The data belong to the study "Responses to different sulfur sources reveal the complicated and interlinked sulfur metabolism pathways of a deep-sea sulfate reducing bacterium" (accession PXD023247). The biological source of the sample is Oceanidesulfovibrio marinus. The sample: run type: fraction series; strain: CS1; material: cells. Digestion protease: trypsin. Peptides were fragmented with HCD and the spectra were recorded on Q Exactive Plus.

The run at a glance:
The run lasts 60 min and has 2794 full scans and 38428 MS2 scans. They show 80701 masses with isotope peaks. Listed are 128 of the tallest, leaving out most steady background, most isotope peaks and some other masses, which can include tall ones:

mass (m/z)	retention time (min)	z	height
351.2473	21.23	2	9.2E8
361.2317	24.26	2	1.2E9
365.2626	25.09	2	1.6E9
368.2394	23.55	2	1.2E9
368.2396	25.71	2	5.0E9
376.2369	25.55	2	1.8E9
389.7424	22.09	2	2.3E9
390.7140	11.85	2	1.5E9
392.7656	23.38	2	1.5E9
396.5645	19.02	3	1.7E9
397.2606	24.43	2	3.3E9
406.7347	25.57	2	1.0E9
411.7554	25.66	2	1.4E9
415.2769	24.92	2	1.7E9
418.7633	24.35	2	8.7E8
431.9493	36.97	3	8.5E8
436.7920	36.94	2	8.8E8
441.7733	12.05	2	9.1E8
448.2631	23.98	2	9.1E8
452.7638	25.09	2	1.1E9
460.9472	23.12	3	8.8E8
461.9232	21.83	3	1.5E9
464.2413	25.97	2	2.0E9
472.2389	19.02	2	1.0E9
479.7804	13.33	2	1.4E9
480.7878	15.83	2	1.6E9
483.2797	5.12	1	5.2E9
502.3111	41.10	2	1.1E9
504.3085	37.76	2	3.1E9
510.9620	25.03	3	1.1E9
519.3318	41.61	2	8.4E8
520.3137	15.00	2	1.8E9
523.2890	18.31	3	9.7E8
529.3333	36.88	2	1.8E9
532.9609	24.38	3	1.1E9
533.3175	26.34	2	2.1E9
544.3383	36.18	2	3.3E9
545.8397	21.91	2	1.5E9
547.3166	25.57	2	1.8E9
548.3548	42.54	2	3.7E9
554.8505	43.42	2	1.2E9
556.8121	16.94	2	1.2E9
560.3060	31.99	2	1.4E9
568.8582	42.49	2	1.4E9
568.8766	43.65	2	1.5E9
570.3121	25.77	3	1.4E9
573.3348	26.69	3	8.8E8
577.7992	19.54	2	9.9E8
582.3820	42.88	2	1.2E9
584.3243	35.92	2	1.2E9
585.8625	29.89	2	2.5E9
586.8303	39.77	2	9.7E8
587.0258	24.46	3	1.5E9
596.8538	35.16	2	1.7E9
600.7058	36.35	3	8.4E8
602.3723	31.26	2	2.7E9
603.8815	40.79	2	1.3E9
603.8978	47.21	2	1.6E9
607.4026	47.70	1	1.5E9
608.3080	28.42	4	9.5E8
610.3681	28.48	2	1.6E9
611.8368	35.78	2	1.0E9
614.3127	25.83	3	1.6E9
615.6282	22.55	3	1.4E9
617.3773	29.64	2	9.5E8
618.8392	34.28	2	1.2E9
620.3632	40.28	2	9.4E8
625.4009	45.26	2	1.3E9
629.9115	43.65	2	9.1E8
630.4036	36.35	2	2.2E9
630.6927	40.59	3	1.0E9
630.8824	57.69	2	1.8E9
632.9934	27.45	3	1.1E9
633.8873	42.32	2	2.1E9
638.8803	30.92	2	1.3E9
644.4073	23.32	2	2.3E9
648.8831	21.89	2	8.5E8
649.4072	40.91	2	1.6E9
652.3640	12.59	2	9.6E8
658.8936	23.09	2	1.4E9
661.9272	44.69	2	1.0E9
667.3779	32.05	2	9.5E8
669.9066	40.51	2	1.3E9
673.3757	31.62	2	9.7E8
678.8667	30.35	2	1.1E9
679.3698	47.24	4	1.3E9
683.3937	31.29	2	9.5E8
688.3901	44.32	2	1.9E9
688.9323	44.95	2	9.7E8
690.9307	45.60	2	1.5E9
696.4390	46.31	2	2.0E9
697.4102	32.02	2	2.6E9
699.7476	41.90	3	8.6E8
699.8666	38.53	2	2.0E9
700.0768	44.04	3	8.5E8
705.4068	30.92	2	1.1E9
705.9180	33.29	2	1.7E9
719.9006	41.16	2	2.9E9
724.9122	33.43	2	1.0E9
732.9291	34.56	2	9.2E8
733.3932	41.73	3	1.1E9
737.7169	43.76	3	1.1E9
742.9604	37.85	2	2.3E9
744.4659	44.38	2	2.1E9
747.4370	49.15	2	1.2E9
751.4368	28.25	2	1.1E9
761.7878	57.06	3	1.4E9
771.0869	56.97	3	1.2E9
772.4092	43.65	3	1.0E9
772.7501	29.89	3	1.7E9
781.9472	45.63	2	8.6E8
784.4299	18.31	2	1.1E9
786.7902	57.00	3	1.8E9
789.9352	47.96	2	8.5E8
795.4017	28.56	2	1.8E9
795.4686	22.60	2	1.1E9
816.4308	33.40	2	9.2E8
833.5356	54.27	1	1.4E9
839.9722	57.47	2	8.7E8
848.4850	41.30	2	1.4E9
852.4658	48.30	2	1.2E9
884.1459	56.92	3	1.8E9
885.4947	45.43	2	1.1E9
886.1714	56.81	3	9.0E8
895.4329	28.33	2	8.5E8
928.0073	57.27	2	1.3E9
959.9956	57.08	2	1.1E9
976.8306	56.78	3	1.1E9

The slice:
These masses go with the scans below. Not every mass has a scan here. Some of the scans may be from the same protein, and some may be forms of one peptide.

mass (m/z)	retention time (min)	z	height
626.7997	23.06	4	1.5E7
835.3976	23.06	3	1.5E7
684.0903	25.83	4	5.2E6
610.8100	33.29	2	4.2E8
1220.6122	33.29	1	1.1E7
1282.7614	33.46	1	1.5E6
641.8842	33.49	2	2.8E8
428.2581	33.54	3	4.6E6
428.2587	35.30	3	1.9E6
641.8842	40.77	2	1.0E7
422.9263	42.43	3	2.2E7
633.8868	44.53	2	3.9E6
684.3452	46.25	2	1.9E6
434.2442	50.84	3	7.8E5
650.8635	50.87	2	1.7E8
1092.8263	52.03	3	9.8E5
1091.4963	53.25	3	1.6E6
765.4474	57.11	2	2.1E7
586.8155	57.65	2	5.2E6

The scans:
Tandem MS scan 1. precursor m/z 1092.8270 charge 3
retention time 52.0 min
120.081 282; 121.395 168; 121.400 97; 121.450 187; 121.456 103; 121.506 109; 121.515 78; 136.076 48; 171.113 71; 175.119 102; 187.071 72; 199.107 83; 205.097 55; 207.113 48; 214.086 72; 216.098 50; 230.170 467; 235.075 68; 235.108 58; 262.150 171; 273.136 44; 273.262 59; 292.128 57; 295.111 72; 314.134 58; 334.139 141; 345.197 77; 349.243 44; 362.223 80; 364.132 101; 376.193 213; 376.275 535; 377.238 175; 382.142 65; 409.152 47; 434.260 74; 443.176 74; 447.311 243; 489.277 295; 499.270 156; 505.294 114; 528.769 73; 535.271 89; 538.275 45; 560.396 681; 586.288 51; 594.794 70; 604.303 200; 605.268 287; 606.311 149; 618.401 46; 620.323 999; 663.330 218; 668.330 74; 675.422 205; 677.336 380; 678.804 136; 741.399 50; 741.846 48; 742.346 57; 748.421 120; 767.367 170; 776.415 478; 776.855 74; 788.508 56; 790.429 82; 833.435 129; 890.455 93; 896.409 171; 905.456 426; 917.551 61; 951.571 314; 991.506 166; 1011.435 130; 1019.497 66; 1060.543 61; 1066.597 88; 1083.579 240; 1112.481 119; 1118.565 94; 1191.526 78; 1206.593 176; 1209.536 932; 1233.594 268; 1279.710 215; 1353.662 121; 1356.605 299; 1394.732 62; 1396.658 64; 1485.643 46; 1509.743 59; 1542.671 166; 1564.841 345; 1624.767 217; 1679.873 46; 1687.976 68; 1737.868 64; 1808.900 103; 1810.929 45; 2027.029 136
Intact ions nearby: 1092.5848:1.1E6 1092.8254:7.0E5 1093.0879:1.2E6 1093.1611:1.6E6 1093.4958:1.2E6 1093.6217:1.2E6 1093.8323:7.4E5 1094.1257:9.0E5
Best hit: [TMT6plex]-DW[Trp->Kynurenin]AGIGGTTNFM[Oxidation]SFGEFPTDEYDLNSR
How sure: 90%
From: Periplasmic [NiFe] hydrogenase large subunit (DQK91_07035, A0A6P1ZIP9)
Explained peaks:
m/z 175.119: y1
m/z 262.150: y2
m/z 376.193: y3
m/z 489.277: y4
m/z 604.303: y5
m/z 767.367: y6
m/z 896.409: y7
m/z 1011.435: y8
m/z 1112.481: y9
m/z 1209.536: y10
m/z 605.268: y10 2+
m/z 1356.605: y11
m/z 678.804: y11 2+
m/z 1485.643: y12
m/z 1542.671: y13
m/z 345.197: b1
m/z 535.271: b2
m/z 606.311: b3
m/z 663.330: b4
m/z 776.415: b5
m/z 833.435: b6
m/z 890.455: b7
m/z 991.506: b8
m/z 1206.593: b10
m/z 1353.662: b11
m/z 586.288: y5-H2O
m/z 1191.526: y10-H2O
m/z 748.421: a5
m/z 216.098: internal GGT
m/z 292.128: internal SFG
m/z 314.134: internal PTD
m/z 334.139: internal FGE
m/z 364.132: internal FM[Oxidation]S-H2O
m/z 382.142: internal FM[Oxidation]S
m/z 409.152: internal NFM[Oxidation]
m/z 443.176: internal PTDE
m/z 120.081: immonium F
m/z 136.076: immonium Y
m/z 230.170: tag ion

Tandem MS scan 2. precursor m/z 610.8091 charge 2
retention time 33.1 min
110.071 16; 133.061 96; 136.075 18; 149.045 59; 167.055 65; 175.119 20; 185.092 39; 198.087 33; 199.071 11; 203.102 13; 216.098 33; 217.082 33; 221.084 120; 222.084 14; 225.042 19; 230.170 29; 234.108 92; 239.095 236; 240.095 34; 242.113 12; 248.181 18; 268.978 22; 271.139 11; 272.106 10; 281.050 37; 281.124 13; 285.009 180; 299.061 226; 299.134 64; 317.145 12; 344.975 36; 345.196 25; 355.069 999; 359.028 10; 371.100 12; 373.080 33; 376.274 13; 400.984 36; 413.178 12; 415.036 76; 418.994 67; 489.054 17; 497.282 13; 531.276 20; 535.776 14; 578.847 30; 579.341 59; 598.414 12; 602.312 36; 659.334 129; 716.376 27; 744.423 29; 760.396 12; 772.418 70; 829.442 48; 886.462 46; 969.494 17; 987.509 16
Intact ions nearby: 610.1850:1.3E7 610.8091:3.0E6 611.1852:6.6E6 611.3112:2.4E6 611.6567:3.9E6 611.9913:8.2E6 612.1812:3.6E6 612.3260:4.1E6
Best hit: [TMT6plex]-DWAGIGGTTN
How sure: 99%
From: Periplasmic [NiFe] hydrogenase large subunit (DQK91_07035, A0A6P1ZIP9)
Explained peaks:
m/z 133.061: y1
m/z 234.108: y2
m/z 345.196: b1
m/z 531.276: b2
m/z 602.312: b3
m/z 659.334: b4
m/z 772.418: b5
m/z 829.442: b6
m/z 886.462: b7
m/z 987.509: b8
m/z 216.098: y2-H2O
m/z 217.082: y2-NH3
m/z 317.145: y3-H2O
m/z 969.494: b8-H2O
m/z 744.423: a5
m/z 230.170: tag ion

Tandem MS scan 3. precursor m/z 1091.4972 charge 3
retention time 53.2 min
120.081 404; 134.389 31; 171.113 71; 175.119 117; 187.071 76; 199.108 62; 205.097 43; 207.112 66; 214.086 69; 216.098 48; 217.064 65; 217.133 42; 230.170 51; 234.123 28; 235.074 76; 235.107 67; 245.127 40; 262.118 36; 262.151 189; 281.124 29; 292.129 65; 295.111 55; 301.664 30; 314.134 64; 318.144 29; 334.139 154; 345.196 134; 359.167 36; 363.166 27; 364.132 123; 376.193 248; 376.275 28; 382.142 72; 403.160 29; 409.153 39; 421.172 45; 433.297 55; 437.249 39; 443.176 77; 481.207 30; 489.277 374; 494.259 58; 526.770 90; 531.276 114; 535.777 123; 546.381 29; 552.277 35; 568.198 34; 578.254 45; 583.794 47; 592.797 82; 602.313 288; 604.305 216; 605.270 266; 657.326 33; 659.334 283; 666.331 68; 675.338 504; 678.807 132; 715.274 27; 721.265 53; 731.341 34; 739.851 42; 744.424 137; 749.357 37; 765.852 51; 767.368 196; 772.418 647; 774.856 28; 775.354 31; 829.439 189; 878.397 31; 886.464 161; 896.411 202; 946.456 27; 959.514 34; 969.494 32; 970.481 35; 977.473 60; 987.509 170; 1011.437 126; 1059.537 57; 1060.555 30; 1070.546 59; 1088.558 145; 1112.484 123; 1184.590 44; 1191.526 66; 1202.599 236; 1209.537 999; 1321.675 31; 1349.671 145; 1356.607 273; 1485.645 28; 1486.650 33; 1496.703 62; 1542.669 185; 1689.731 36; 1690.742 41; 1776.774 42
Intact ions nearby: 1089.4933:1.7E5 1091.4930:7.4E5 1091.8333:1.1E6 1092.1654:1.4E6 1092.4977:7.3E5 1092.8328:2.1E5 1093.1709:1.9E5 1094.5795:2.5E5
Compared with scan 1, this peptide measures about 3.99 Da lighter. The peaks in common include that scan's y8, y9, y10, y10 2+, y11, y11 2+, y12 and y13. Moved by the same mass: scan 1's b2 to 531.276, b3 to 602.313, b4 to 659.334, b5 to 772.418, b6 to 829.439.
Best hit: [TMT6plex]-DWAGIGGTTNFM[Oxidation]SFGEFPTDEYDLNSR
How sure: 99%
From: Periplasmic [NiFe] hydrogenase large subunit (DQK91_07035, A0A6P1ZIP9)
Explained peaks:
m/z 175.119: y1
m/z 262.151: y2
m/z 376.193: y3
m/z 489.277: y4
m/z 604.305: y5
m/z 767.368: y6
m/z 896.411: y7
m/z 1011.437: y8
m/z 1112.484: y9
m/z 1209.537: y10
m/z 605.270: y10 2+
m/z 1356.607: y11
m/z 678.807: y11 2+
m/z 1485.645: y12
m/z 1542.669: y13
m/z 1689.731: y14
m/z 1776.774: y15
m/z 345.196: b1
m/z 531.276: b2
m/z 602.313: b3
m/z 659.334: b4
m/z 772.418: b5
m/z 829.439: b6
m/z 886.464: b7
m/z 987.509: b8
m/z 1088.558: b9
m/z 1202.599: b10
m/z 1349.671: b11
m/z 1496.703: b12
m/z 245.127: y2-NH3
m/z 359.167: y3-NH3
m/z 749.357: y6-H2O
m/z 878.397: y7-H2O
m/z 1191.526: y10-H2O
m/z 969.494: b8-H2O
m/z 1070.546: b9-H2O
m/z 1184.590: b10-H2O
m/z 744.424: a5
m/z 959.514: a8
m/z 1060.555: a9
m/z 1321.675: a11
m/z 171.113: internal GI
m/z 187.071: internal GE
m/z 199.108: internal PT
m/z 205.097: internal FG
m/z 207.112: internal SF-CO
m/z 216.098: internal TN
m/z 217.064: internal M[Oxidation]S-H2O
m/z 234.123: internal NF-CO
m/z 235.074: internal M[Oxidation]S
m/z 235.107: internal SF
m/z 262.118: internal NF
m/z 292.129: internal SFG
m/z 295.111: internal FM[Oxidation]
m/z 314.134: internal PTD
m/z 334.139: internal FGE
m/z 363.166: internal TNF
m/z 364.132: internal FM[Oxidation]S-H2O
m/z 382.142: internal FM[Oxidation]S
m/z 409.153: internal NFM[Oxidation]
m/z 421.172: internal SFGE
m/z 443.176: internal PTDE
m/z 481.207: internal FGEF
m/z 721.265: internal PTDEYD
m/z 120.081: immonium F
m/z 230.170: tag ion
m/z 1486.650: y12 isotope
m/z 1690.742: y14 isotope

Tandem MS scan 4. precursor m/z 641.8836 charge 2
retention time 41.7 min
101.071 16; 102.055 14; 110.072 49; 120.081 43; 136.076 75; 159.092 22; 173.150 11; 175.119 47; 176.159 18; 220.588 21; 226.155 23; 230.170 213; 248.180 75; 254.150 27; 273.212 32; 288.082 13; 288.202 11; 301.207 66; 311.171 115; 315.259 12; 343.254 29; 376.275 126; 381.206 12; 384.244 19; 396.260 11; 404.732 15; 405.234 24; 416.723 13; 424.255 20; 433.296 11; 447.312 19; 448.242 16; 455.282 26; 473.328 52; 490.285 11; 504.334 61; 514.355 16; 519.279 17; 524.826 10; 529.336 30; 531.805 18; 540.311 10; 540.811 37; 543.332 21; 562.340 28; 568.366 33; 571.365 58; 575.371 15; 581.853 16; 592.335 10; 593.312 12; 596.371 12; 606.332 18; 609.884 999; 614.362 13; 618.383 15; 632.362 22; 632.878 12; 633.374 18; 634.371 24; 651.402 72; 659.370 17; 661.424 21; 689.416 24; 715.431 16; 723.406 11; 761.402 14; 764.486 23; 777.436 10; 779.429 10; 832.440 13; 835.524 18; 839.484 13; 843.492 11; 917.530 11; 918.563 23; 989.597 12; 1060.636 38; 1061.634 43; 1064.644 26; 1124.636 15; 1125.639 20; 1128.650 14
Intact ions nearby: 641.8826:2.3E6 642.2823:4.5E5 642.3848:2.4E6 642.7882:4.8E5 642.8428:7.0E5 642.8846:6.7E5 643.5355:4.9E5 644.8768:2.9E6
Best hit: [TMT6plex]-AM[Oxidation]AIFGAK[TMT6plex]
How sure: 99%
From: Periplasmic [NiFe] hydrogenase large subunit (DQK91_07035, A0A6P1ZIP9)
Explained peaks:
m/z 376.275: y1
m/z 447.312: y2
m/z 504.334: y3
m/z 651.402: y4
m/z 764.486: y5
m/z 835.524: y6
m/z 301.207: b1
m/z 448.242: b2
m/z 519.279: b3
m/z 632.362: b4
m/z 779.429: b5
m/z 634.371: y4-NH3
m/z 918.563: y7-CH4SO
m/z 384.244: b2-CH4SO
m/z 455.282: b3-CH4SO
m/z 568.366: b4-CH4SO
m/z 715.431: b5-CH4SO
m/z 843.492: b7-CH4SO
m/z 273.212: a1
m/z 609.884: prec-CH4SO 2+
m/z 632.878: prec-H2O 2+
m/z 633.374: prec-NH3 2+
m/z 120.081: immonium F
m/z 230.170: tag ion

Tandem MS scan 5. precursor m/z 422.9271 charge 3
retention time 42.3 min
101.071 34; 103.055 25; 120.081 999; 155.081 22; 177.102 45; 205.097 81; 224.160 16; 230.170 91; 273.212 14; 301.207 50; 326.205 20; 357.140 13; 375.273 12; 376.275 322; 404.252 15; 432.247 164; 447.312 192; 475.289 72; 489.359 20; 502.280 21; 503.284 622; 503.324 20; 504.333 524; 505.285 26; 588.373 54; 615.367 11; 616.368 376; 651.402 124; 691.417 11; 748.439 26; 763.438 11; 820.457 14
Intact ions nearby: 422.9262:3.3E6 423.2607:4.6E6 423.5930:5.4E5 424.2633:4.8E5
Relative to scan 4, this peptide measures about 15.99 Da lighter. Shared peaks include scan 4's b1, y1, y2, y3 and y4. Moved by the same mass: scan 4's b2 to 432.247, b3 to 503.284, b4 to 616.368, b5 to 763.438.
Best hit: [TMT6plex]-AMAIFGAK[TMT6plex]
How sure: 99%
From: Periplasmic [NiFe] hydrogenase large subunit (DQK91_07035, A0A6P1ZIP9)
Explained peaks:
m/z 376.275: y1
m/z 447.312: y2
m/z 224.160: y2 2+
m/z 504.333: y3
m/z 651.402: y4
m/z 326.205: y4 2+
m/z 301.207: b1
m/z 432.247: b2
m/z 503.284: b3
m/z 616.368: b4
m/z 763.438: b5
m/z 820.457: b6
m/z 273.212: a1
m/z 404.252: a2
m/z 475.289: a3
m/z 588.373: a4
m/z 177.102: internal FG-CO
m/z 205.097: internal FG
m/z 120.081: immonium F
m/z 230.170: tag ion

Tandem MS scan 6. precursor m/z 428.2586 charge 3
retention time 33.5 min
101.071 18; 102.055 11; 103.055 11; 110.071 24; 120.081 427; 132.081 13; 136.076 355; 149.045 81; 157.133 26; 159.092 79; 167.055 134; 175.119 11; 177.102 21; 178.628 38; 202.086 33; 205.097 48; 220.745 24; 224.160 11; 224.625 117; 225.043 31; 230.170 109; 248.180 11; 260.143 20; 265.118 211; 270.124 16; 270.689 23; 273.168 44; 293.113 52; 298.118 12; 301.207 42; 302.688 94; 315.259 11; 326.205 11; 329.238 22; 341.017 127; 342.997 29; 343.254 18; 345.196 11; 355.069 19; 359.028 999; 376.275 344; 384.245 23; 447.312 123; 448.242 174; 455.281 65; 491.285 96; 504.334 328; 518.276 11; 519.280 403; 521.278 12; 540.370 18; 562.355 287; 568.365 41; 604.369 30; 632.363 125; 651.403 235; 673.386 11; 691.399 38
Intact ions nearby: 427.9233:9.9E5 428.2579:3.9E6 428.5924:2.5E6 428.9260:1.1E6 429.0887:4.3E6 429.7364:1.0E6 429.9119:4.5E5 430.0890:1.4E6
The same neutral mass as scan 4, at another charge, but 8 min earlier. Shared peaks include that scan's b1, b2, b3, b4, y1, y2, y3 and y4.
Best hit: [TMT6plex]-AM[Oxidation]AIFGAK[TMT6plex]
How sure: 99%
From: Periplasmic [NiFe] hydrogenase large subunit (DQK91_07035, A0A6P1ZIP9)
Explained peaks:
m/z 376.275: y1
m/z 447.312: y2
m/z 224.160: y2 2+
m/z 504.334: y3
m/z 651.403: y4
m/z 326.205: y4 2+
m/z 301.207: b1
m/z 448.242: b2
m/z 519.280: b3
m/z 632.363: b4
m/z 384.245: b2-CH4SO
m/z 455.281: b3-CH4SO
m/z 568.365: b4-CH4SO
m/z 491.285: a3
m/z 604.369: a4
m/z 177.102: internal FG-CO
m/z 205.097: internal FG
m/z 120.081: immonium F
m/z 230.170: tag ion

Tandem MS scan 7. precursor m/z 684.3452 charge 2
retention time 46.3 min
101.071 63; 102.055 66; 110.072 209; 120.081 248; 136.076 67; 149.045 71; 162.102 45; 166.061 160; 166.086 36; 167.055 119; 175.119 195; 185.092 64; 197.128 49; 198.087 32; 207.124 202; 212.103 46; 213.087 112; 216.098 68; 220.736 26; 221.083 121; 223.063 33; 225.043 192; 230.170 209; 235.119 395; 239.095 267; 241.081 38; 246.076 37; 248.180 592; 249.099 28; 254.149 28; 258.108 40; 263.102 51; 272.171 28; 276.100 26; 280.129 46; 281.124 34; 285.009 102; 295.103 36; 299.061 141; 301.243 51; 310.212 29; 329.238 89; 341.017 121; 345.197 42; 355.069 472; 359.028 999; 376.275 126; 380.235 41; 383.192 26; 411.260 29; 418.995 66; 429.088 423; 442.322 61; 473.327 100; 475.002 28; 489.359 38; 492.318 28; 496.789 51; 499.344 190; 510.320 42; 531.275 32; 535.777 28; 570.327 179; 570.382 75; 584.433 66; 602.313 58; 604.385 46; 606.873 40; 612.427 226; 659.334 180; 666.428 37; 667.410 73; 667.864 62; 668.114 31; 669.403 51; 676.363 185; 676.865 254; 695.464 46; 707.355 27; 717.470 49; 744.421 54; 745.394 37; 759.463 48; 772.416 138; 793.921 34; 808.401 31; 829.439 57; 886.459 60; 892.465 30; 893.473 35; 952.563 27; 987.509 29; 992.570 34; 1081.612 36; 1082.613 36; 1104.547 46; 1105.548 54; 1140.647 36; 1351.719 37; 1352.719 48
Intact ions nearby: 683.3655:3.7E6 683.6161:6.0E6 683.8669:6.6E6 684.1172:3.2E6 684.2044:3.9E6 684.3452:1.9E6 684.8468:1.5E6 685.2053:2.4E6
Compared with scan 2, the neutral mass is about 147.07 Da heavier. Recurring here: that scan's b1, b2, b3, b4, b5, b6, b7 and b8. Shifted by that mass: scan 2's y1 to 280.129 (y2 here).
Best hit: [TMT6plex]-DWAGIGGTTNF
How sure: 90%
From: Periplasmic [NiFe] hydrogenase large subunit (DQK91_07035, A0A6P1ZIP9)
Explained peaks:
m/z 166.086: y1
m/z 280.129: y2
m/z 345.197: b1
m/z 531.275: b2
m/z 602.313: b3
m/z 659.334: b4
m/z 772.416: b5
m/z 829.439: b6
m/z 886.459: b7
m/z 987.509: b8
m/z 263.102: y2-NH3
m/z 744.421: a5
m/z 120.081: immonium F
m/z 230.170: tag ion

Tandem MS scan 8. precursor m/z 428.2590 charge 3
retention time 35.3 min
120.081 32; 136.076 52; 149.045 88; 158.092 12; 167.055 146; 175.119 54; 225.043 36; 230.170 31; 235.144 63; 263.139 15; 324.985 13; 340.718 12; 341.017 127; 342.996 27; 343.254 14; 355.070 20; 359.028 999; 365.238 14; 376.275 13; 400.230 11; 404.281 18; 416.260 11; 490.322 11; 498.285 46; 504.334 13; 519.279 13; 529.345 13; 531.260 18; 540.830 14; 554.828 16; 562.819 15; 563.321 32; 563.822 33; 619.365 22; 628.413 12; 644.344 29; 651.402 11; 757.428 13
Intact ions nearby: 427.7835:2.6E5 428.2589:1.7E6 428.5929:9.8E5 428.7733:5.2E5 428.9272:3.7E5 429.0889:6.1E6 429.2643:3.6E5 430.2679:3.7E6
The same precursor as scan 6, but 2 min later. Recurring here: scan 6's b3, y1, y3 and y4.
Best hit: [TMT6plex]-AM[Oxidation]AIFGAK[TMT6plex]
How sure: 75%
From: Periplasmic [NiFe] hydrogenase large subunit (DQK91_07035, A0A6P1ZIP9), if the peptide is right
Explained peaks:
m/z 376.275: y1
m/z 504.334: y3
m/z 651.402: y4
m/z 519.279: b3
m/z 120.081: immonium F
m/z 230.170: tag ion

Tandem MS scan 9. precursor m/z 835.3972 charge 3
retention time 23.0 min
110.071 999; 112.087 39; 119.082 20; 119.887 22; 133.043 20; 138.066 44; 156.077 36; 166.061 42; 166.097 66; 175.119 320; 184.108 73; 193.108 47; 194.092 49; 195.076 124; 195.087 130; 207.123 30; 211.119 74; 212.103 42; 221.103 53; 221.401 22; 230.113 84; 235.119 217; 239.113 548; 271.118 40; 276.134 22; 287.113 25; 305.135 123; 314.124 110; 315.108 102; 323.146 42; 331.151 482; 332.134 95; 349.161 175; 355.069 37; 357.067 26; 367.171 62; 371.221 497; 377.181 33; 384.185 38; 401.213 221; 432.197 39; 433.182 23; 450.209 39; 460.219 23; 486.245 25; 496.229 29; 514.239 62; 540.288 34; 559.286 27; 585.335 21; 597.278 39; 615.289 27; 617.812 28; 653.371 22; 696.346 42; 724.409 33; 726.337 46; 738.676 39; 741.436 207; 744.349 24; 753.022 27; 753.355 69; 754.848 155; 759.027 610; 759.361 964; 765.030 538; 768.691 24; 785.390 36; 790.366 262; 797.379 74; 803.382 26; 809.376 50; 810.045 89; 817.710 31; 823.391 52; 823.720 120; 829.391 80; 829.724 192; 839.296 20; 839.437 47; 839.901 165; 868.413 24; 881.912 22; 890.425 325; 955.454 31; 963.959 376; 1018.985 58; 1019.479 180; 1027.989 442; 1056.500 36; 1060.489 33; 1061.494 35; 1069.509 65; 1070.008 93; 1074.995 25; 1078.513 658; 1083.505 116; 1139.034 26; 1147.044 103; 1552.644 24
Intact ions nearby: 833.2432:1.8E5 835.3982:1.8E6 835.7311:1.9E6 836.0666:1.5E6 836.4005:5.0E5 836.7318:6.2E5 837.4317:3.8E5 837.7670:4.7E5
Best hit: NPHTQFTVAGGC[Carbamidomethyl]TNYDALRPER
How sure: 99%
From: Periplasmic [NiFe] hydrogenase large subunit (DQK91_07035, A0A6P1ZIP9)
Explained peaks:
m/z 175.119: y1
m/z 401.213: y3
m/z 741.436: y6
m/z 371.221: y6 2+
m/z 617.812: y10 2+
m/z 726.337: y12 2+
m/z 754.848: y13 2+
m/z 790.366: y14 2+
m/z 839.901: y15 2+
m/z 890.425: y16 2+
m/z 963.959: y17 2+
m/z 1027.989: y18 2+
m/z 1078.513: y19 2+
m/z 1147.044: y20 2+
m/z 765.030: y20 3+
m/z 797.379: y21 3+
m/z 212.103: b2
m/z 349.161: b3
m/z 450.209: b4
m/z 384.185: y3-NH3
m/z 540.288: y4-NH3
m/z 653.371: y5-NH3
m/z 724.409: y6-NH3
m/z 839.437: y7-NH3
m/z 881.912: y16-NH3 2+
m/z 955.454: y17-NH3 2+
m/z 1018.985: y18-H2O 2+
m/z 1019.479: y18-NH3 2+
m/z 1069.509: y19-H2O 2+
m/z 1070.008: y19-NH3 2+
m/z 194.092: b2-H2O
m/z 195.076: b2-NH3
m/z 331.151: b3-H2O
m/z 332.134: b3-NH3
m/z 432.197: b4-H2O
m/z 433.182: b4-NH3
m/z 184.108: a2
m/z 829.391: prec-H2O 3+
m/z 829.724: prec-NH3 3+
m/z 207.123: internal PH-CO
m/z 211.119: internal HT-CO
m/z 221.103: internal HT-H2O
m/z 230.113: internal TQ
m/z 235.119: internal PH
m/z 239.113: internal HT
m/z 276.134: internal QF
m/z 367.171: internal HTQ
m/z 377.181: internal TQF
m/z 514.239: internal HTQF
m/z 110.071: immonium H
m/z 112.087: immonium R-NH3
m/z 133.043: immonium C(cam)

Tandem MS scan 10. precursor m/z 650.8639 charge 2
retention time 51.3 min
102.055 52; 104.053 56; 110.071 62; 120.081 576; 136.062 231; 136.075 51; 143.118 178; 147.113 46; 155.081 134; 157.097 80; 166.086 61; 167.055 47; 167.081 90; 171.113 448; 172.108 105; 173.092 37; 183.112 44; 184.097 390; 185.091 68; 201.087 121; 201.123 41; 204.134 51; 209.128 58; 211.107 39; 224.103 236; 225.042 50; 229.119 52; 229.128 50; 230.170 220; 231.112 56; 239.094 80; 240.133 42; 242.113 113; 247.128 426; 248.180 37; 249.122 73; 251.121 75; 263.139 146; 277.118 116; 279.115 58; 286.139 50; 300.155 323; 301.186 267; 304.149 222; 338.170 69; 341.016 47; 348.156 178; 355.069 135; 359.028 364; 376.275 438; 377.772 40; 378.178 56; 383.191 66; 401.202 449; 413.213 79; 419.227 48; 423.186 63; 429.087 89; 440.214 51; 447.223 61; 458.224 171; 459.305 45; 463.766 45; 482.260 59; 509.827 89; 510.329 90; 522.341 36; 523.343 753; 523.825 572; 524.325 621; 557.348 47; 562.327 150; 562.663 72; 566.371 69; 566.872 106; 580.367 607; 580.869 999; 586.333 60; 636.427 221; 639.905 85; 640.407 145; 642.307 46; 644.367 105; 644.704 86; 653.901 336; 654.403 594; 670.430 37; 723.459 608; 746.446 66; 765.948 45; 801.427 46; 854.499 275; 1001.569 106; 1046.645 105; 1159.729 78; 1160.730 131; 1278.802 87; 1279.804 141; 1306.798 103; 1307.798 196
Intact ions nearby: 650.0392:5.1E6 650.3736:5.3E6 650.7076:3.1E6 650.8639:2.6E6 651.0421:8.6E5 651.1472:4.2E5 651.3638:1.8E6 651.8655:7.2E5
Best hit: VAEFMSLFK[TMT6plex]
How sure: 99%
From: Periplasmic [NiFe] hydrogenase large subunit (DQK91_07035, A0A6P1ZIP9)
Explained peaks:
m/z 376.275: y1
m/z 523.343: y2
m/z 636.427: y3
m/z 723.459: y4
m/z 854.499: y5
m/z 1001.569: y6
m/z 171.113: b2
m/z 300.155: b3
m/z 447.223: b4
m/z 143.118: a2
m/z 419.227: a4
m/z 348.156: internal AEF
m/z 102.055: immonium E
m/z 104.053: immonium M
m/z 120.081: immonium F
m/z 230.170: tag ion

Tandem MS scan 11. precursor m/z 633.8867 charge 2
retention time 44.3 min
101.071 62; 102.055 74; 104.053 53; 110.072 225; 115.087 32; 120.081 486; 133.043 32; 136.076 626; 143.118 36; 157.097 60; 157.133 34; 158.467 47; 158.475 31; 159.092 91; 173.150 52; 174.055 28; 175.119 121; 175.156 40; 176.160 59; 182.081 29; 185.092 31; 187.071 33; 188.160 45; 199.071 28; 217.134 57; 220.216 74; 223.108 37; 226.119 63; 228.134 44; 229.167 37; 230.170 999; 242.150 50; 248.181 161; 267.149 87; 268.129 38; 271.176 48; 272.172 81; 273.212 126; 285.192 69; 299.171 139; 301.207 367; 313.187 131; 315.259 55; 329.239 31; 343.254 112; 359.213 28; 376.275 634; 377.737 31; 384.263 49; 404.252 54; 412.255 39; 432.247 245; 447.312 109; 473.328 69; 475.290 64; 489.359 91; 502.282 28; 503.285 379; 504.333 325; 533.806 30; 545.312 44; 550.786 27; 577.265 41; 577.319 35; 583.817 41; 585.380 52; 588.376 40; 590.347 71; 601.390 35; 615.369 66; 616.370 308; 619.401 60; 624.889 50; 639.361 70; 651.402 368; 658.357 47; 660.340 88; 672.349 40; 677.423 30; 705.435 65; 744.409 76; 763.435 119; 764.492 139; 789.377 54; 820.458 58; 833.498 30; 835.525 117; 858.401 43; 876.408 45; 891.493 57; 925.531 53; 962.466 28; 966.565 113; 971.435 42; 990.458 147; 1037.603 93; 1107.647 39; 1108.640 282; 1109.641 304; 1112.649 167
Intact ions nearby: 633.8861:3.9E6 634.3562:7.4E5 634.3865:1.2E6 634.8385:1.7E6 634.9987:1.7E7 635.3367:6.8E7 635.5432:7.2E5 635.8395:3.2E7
Same neutral mass as scan 5, at another charge, but 2 min later. Recurring here: that scan's b3, b4, b5, b6, y1, y2, y3 and y4.
Best hit: [TMT6plex]-AMAIFGAK[TMT6plex]
How sure: 99%
From: Periplasmic [NiFe] hydrogenase large subunit (DQK91_07035, A0A6P1ZIP9)
Explained peaks:
m/z 376.275: y1
m/z 447.312: y2
m/z 504.333: y3
m/z 651.402: y4
m/z 764.492: y5
m/z 835.525: y6
m/z 966.565: y7
m/z 301.207: b1
m/z 432.247: b2
m/z 503.285: b3
m/z 616.370: b4
m/z 763.435: b5
m/z 820.458: b6
m/z 891.493: b7
m/z 273.212: a1
m/z 404.252: a2
m/z 475.290: a3
m/z 588.376: a4
m/z 104.053: immonium M
m/z 120.081: immonium F
m/z 230.170: tag ion

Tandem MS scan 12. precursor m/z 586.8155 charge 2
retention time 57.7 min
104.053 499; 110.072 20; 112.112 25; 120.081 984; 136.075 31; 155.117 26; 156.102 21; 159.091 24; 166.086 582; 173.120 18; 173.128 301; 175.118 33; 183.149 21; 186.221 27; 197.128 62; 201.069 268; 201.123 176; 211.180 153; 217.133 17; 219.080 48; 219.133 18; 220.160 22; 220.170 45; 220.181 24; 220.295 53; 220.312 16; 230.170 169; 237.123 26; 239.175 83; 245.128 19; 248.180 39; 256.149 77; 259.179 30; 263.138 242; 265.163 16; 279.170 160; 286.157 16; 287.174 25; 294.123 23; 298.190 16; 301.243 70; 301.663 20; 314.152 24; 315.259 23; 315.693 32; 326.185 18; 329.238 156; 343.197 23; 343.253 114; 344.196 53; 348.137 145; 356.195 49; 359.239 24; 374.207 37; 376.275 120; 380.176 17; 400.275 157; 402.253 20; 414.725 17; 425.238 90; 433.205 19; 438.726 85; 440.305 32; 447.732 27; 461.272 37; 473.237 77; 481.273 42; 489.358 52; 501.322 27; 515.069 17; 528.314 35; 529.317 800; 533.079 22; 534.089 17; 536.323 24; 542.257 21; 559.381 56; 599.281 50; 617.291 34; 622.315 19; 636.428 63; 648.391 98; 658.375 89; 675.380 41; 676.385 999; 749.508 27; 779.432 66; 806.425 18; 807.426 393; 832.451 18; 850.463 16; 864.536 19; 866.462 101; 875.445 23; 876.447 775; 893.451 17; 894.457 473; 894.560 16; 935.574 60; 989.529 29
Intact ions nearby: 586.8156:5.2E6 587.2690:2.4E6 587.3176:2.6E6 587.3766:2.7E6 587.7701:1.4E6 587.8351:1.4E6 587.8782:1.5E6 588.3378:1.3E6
Best hit: [TMT6plex]-VAEFMSLF
How sure: 99%
From: Periplasmic [NiFe] hydrogenase large subunit (DQK91_07035, A0A6P1ZIP9)
Explained peaks:
m/z 166.086: y1
m/z 279.170: y2
m/z 329.238: b1
m/z 400.275: b2
m/z 529.317: b3
m/z 676.385: b4
m/z 807.426: b5
m/z 894.457: b6
m/z 658.375: b4-H2O
m/z 876.447: b6-H2O
m/z 989.529: b7-H2O
m/z 301.243: a1
m/z 501.322: a3
m/z 648.391: a4
m/z 779.432: a5
m/z 866.462: a6
m/z 173.128: internal SL-CO
m/z 201.069: internal MS-H2O
m/z 201.123: internal SL
m/z 219.080: internal MS
m/z 104.053: immonium M
m/z 120.081: immonium F
m/z 230.170: tag ion

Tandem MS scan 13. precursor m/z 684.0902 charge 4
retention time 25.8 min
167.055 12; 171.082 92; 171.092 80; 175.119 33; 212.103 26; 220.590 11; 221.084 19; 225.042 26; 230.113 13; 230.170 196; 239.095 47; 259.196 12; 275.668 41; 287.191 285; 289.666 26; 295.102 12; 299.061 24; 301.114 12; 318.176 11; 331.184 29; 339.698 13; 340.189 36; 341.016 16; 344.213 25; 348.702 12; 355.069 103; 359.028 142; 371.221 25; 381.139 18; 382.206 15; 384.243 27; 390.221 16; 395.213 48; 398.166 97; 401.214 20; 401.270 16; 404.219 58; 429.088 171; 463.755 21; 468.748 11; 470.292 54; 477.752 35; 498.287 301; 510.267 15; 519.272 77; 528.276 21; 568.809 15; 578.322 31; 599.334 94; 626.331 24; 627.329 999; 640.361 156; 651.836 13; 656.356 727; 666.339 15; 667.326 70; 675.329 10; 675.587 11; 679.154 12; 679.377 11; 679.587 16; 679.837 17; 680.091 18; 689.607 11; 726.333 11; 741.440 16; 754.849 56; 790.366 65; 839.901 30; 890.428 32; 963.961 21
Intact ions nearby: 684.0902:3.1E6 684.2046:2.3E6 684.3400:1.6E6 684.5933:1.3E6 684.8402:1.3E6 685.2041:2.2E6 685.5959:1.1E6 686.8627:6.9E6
Against scan 9, the neutral mass is about 229.16 Da heavier. The peaks in common include scan 9's y6, y6 2+, y12 2+, y13 2+, y14 2+, y15 2+, y16 2+ and y17 2+. Shifted by that mass: that scan's b3 to 578.322, b4 to 679.377.
Best hit: [TMT6plex]-NPHTQFTVAGGC[Carbamidomethyl]TNYDALRPER
How sure: 99%
From: Periplasmic [NiFe] hydrogenase large subunit (DQK91_07035, A0A6P1ZIP9)
Explained peaks:
m/z 175.119: y1
m/z 401.214: y3
m/z 741.440: y6
m/z 371.221: y6 2+
m/z 510.267: y8 2+
m/z 726.333: y12 2+
m/z 754.849: y13 2+
m/z 790.366: y14 2+
m/z 839.901: y15 2+
m/z 890.428: y16 2+
m/z 963.961: y17 2+
m/z 344.213: b1
m/z 578.322: b3
m/z 289.666: b3 2+
m/z 679.377: b4
m/z 340.189: b4 2+
m/z 404.219: b5 2+
m/z 477.752: b6 2+
m/z 528.276: b7 2+
m/z 331.184: b4-H2O 2+
m/z 395.213: b5-H2O 2+
m/z 468.748: b6-H2O 2+
m/z 519.272: b7-H2O 2+
m/z 568.809: b8-H2O 2+
m/z 679.587: prec-H2O 4+
m/z 679.837: prec-NH3 4+
m/z 230.170: tag ion
m/z 680.091: prec-NH3 4+ isotope

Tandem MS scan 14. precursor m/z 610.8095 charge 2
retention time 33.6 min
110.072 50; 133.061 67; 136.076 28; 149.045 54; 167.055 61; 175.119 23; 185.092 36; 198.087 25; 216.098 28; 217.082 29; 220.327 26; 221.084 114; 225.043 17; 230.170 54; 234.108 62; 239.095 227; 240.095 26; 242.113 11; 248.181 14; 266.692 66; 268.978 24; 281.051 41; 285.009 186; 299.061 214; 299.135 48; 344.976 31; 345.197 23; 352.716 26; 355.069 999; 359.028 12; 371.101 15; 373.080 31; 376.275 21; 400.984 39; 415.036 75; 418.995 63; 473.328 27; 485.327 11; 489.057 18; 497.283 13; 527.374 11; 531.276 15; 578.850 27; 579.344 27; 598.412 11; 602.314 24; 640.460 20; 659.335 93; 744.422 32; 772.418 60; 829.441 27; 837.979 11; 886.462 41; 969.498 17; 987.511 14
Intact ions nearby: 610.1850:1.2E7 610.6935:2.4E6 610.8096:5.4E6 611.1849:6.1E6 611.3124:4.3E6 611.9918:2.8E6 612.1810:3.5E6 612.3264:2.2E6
Same precursor as scan 2. Recurring here: scan 2's b3, b4, b5, b6, b7, b8, y1 and y2.
Best hit: [TMT6plex]-DWAGIGGTTN
How sure: 90%
From: Periplasmic [NiFe] hydrogenase large subunit (DQK91_07035, A0A6P1ZIP9)
Explained peaks:
m/z 133.061: y1
m/z 234.108: y2
m/z 345.197: b1
m/z 531.276: b2
m/z 602.314: b3
m/z 659.335: b4
m/z 772.418: b5
m/z 829.441: b6
m/z 886.462: b7
m/z 987.511: b8
m/z 216.098: y2-H2O
m/z 217.082: y2-NH3
m/z 969.498: b8-H2O
m/z 744.422: a5
m/z 230.170: tag ion

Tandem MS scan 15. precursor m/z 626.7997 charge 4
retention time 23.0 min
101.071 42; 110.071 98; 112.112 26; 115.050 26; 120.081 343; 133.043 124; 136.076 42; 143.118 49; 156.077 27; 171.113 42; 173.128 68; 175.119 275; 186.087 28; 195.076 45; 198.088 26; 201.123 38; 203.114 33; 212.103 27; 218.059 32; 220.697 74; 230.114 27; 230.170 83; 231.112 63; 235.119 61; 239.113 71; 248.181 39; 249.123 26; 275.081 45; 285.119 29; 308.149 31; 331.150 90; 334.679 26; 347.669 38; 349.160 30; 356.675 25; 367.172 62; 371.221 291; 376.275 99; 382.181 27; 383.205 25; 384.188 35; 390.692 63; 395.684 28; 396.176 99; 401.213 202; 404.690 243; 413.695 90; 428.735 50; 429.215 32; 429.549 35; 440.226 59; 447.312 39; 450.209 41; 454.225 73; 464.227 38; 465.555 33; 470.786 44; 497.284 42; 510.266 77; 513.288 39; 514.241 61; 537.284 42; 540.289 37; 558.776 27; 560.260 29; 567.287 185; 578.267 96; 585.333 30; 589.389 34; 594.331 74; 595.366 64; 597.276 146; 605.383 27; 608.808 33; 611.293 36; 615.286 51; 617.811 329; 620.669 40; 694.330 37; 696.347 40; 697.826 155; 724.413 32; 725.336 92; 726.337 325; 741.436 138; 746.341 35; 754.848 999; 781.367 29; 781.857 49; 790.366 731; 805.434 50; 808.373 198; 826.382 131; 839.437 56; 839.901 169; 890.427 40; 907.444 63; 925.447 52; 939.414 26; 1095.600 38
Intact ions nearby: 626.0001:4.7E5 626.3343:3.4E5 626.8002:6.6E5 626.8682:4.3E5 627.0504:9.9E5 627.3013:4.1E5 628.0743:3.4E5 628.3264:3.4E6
The same neutral mass as scan 9, at another charge and at about the same time. Recurring here: scan 9's y6, y6 2+, y10 2+, y12 2+, y13 2+, y14 2+, y15 2+ and y16 2+.
Best hit: NPHTQFTVAGGC[Carbamidomethyl]TNYDALRPER
How sure: 99%
From: Periplasmic [NiFe] hydrogenase large subunit (DQK91_07035, A0A6P1ZIP9)
Explained peaks:
m/z 175.119: y1
m/z 401.213: y3
m/z 741.436: y6
m/z 371.221: y6 2+
m/z 428.735: y7 2+
m/z 510.266: y8 2+
m/z 567.287: y9 2+
m/z 617.811: y10 2+
m/z 697.826: y11 2+
m/z 465.555: y11 3+
m/z 726.337: y12 2+
m/z 754.848: y13 2+
m/z 790.366: y14 2+
m/z 839.901: y15 2+
m/z 890.427: y16 2+
m/z 212.103: b2
m/z 349.160: b3
m/z 450.209: b4
m/z 578.267: b5
m/z 725.336: b6
m/z 826.382: b7
m/z 413.695: b7 2+
m/z 925.447: b8
m/z 383.205: y3-H2O
m/z 384.188: y3-NH3
m/z 540.289: y4-NH3
m/z 724.413: y6-NH3
m/z 839.437: y7-NH3
m/z 558.776: y9-NH3 2+
m/z 608.808: y10-H2O 2+
m/z 746.341: y13-NH3 2+
m/z 781.367: y14-H2O 2+
m/z 781.857: y14-NH3 2+
m/z 195.076: b2-NH3
m/z 331.150: b3-H2O
m/z 808.373: b7-H2O
m/z 404.690: b7-H2O 2+
m/z 907.444: b8-H2O
m/z 454.225: b8-H2O 2+
m/z 115.050: internal GG
m/z 143.118: internal VA-CO
m/z 171.113: internal VA
m/z 173.128: internal TV-CO
m/z 186.087: internal AGG
m/z 201.123: internal TV
m/z 218.059: internal GC[Carbamidomethyl]
m/z 230.114: internal TQ
m/z 231.112: internal FT-H2O
m/z 235.119: internal PH
m/z 239.113: internal HT
m/z 249.123: internal FT
m/z 275.081: internal GGC[Carbamidomethyl]
m/z 367.172: internal HTQ
m/z 464.227: internal PHTQ
m/z 514.241: internal HTQF
m/z 611.293: internal PHTQF
m/z 101.071: immonium Q
m/z 110.071: immonium H
m/z 120.081: immonium F
m/z 133.043: immonium C(cam)
m/z 136.076: immonium Y

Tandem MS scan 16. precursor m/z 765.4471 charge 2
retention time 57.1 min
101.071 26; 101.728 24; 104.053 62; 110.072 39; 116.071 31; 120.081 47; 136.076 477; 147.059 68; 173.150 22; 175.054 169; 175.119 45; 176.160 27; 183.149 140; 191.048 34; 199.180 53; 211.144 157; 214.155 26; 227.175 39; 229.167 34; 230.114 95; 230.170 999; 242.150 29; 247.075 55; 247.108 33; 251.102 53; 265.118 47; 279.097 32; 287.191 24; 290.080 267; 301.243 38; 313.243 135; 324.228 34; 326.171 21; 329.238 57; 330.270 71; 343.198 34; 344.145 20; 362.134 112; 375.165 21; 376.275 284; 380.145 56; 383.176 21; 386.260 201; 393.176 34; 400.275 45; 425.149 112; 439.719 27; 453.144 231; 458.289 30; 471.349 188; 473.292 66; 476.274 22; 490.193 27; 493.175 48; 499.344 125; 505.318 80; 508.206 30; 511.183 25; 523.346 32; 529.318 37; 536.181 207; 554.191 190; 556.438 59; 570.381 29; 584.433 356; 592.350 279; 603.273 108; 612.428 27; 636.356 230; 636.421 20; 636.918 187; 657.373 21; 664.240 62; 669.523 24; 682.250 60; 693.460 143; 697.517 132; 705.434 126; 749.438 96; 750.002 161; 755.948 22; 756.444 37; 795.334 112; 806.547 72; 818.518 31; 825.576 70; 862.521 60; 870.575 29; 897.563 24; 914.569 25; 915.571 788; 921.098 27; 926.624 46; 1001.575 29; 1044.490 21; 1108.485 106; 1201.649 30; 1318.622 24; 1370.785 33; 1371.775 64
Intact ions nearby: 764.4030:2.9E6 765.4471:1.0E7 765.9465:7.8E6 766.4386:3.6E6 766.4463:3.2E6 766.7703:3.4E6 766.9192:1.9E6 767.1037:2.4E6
Relative to scan 10, the neutral mass is about 229.17 Da heavier. Shared peaks include scan 10's y1, y2, y3 and y6. Shifted by that mass: scan 10's b2 to 400.275, b3 to 529.318.
Best hit: [TMT6plex]-VAEFMSLFK[TMT6plex]
How sure: 90%
From: Periplasmic [NiFe] hydrogenase large subunit (DQK91_07035, A0A6P1ZIP9)
Explained peaks:
m/z 376.275: y1
m/z 523.346: y2
m/z 636.421: y3
m/z 1001.575: y6
m/z 1201.649: y8
m/z 329.238: b1
m/z 400.275: b2
m/z 529.318: b3
m/z 301.243: a1
m/z 756.444: prec-H2O 2+
m/z 104.053: immonium M
m/z 120.081: immonium F
m/z 230.170: tag ion

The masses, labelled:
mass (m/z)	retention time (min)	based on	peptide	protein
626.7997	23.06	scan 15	NPHTQFTVAGGC[Carbamidomethyl]TNYDALRPER	Periplasmic [NiFe] hydrogenase large subunit (A0A6P1ZIP9)
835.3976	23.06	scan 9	NPHTQFTVAGGC[Carbamidomethyl]TNYDALRPER	Periplasmic [NiFe] hydrogenase large subunit (A0A6P1ZIP9)
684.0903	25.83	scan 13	[TMT6plex]-NPHTQFTVAGGC[Carbamidomethyl]TNYDALRPER	Periplasmic [NiFe] hydrogenase large subunit (A0A6P1ZIP9)
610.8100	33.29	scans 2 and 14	[TMT6plex]-DWAGIGGTTN	Periplasmic [NiFe] hydrogenase large subunit (A0A6P1ZIP9)
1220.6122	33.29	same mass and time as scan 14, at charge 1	[TMT6plex]-DWAGIGGTTN	Periplasmic [NiFe] hydrogenase large subunit (A0A6P1ZIP9)
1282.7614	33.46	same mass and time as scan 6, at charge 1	[TMT6plex]-AM[Oxidation]AIFGAK[TMT6plex]	Periplasmic [NiFe] hydrogenase large subunit (A0A6P1ZIP9)
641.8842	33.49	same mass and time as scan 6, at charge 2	[TMT6plex]-AM[Oxidation]AIFGAK[TMT6plex]	Periplasmic [NiFe] hydrogenase large subunit (A0A6P1ZIP9)
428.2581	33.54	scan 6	[TMT6plex]-AM[Oxidation]AIFGAK[TMT6plex]	Periplasmic [NiFe] hydrogenase large subunit (A0A6P1ZIP9)
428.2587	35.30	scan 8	[TMT6plex]-AM[Oxidation]AIFGAK[TMT6plex] (uncertain)	Periplasmic [NiFe] hydrogenase large subunit (A0A6P1ZIP9), if the peptide is right
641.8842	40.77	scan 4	[TMT6plex]-AM[Oxidation]AIFGAK[TMT6plex]	Periplasmic [NiFe] hydrogenase large subunit (A0A6P1ZIP9)
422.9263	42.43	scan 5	[TMT6plex]-AMAIFGAK[TMT6plex]	Periplasmic [NiFe] hydrogenase large subunit (A0A6P1ZIP9)
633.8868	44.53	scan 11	[TMT6plex]-AMAIFGAK[TMT6plex]	Periplasmic [NiFe] hydrogenase large subunit (A0A6P1ZIP9)
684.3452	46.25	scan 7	[TMT6plex]-DWAGIGGTTNF	Periplasmic [NiFe] hydrogenase large subunit (A0A6P1ZIP9)
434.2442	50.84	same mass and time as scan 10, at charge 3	VAEFMSLFK[TMT6plex]	Periplasmic [NiFe] hydrogenase large subunit (A0A6P1ZIP9)
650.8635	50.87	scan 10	VAEFMSLFK[TMT6plex]	Periplasmic [NiFe] hydrogenase large subunit (A0A6P1ZIP9)
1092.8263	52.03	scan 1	[TMT6plex]-DW[Trp->Kynurenin]AGIGGTTNFM[Oxidation]SFGEFPTDEYDLNSR	Periplasmic [NiFe] hydrogenase large subunit (A0A6P1ZIP9)
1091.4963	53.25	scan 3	[TMT6plex]-DWAGIGGTTNFM[Oxidation]SFGEFPTDEYDLNSR	Periplasmic [NiFe] hydrogenase large subunit (A0A6P1ZIP9)
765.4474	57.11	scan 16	[TMT6plex]-VAEFMSLFK[TMT6plex]	Periplasmic [NiFe] hydrogenase large subunit (A0A6P1ZIP9)
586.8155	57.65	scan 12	[TMT6plex]-VAEFMSLF	Periplasmic [NiFe] hydrogenase large subunit (A0A6P1ZIP9)

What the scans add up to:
- Scans 1, 2, 3, 4, 5, 6, 7, 9, 10, 11, 12, 13, 14, 15 and 16: 7 peptides of Periplasmic [NiFe] hydrogenase large subunit (DQK91_07035, A0A6P1ZIP9). These scans cover residues 212-250 and 273-299 of its 554 residues. Scan 8 may belong here too.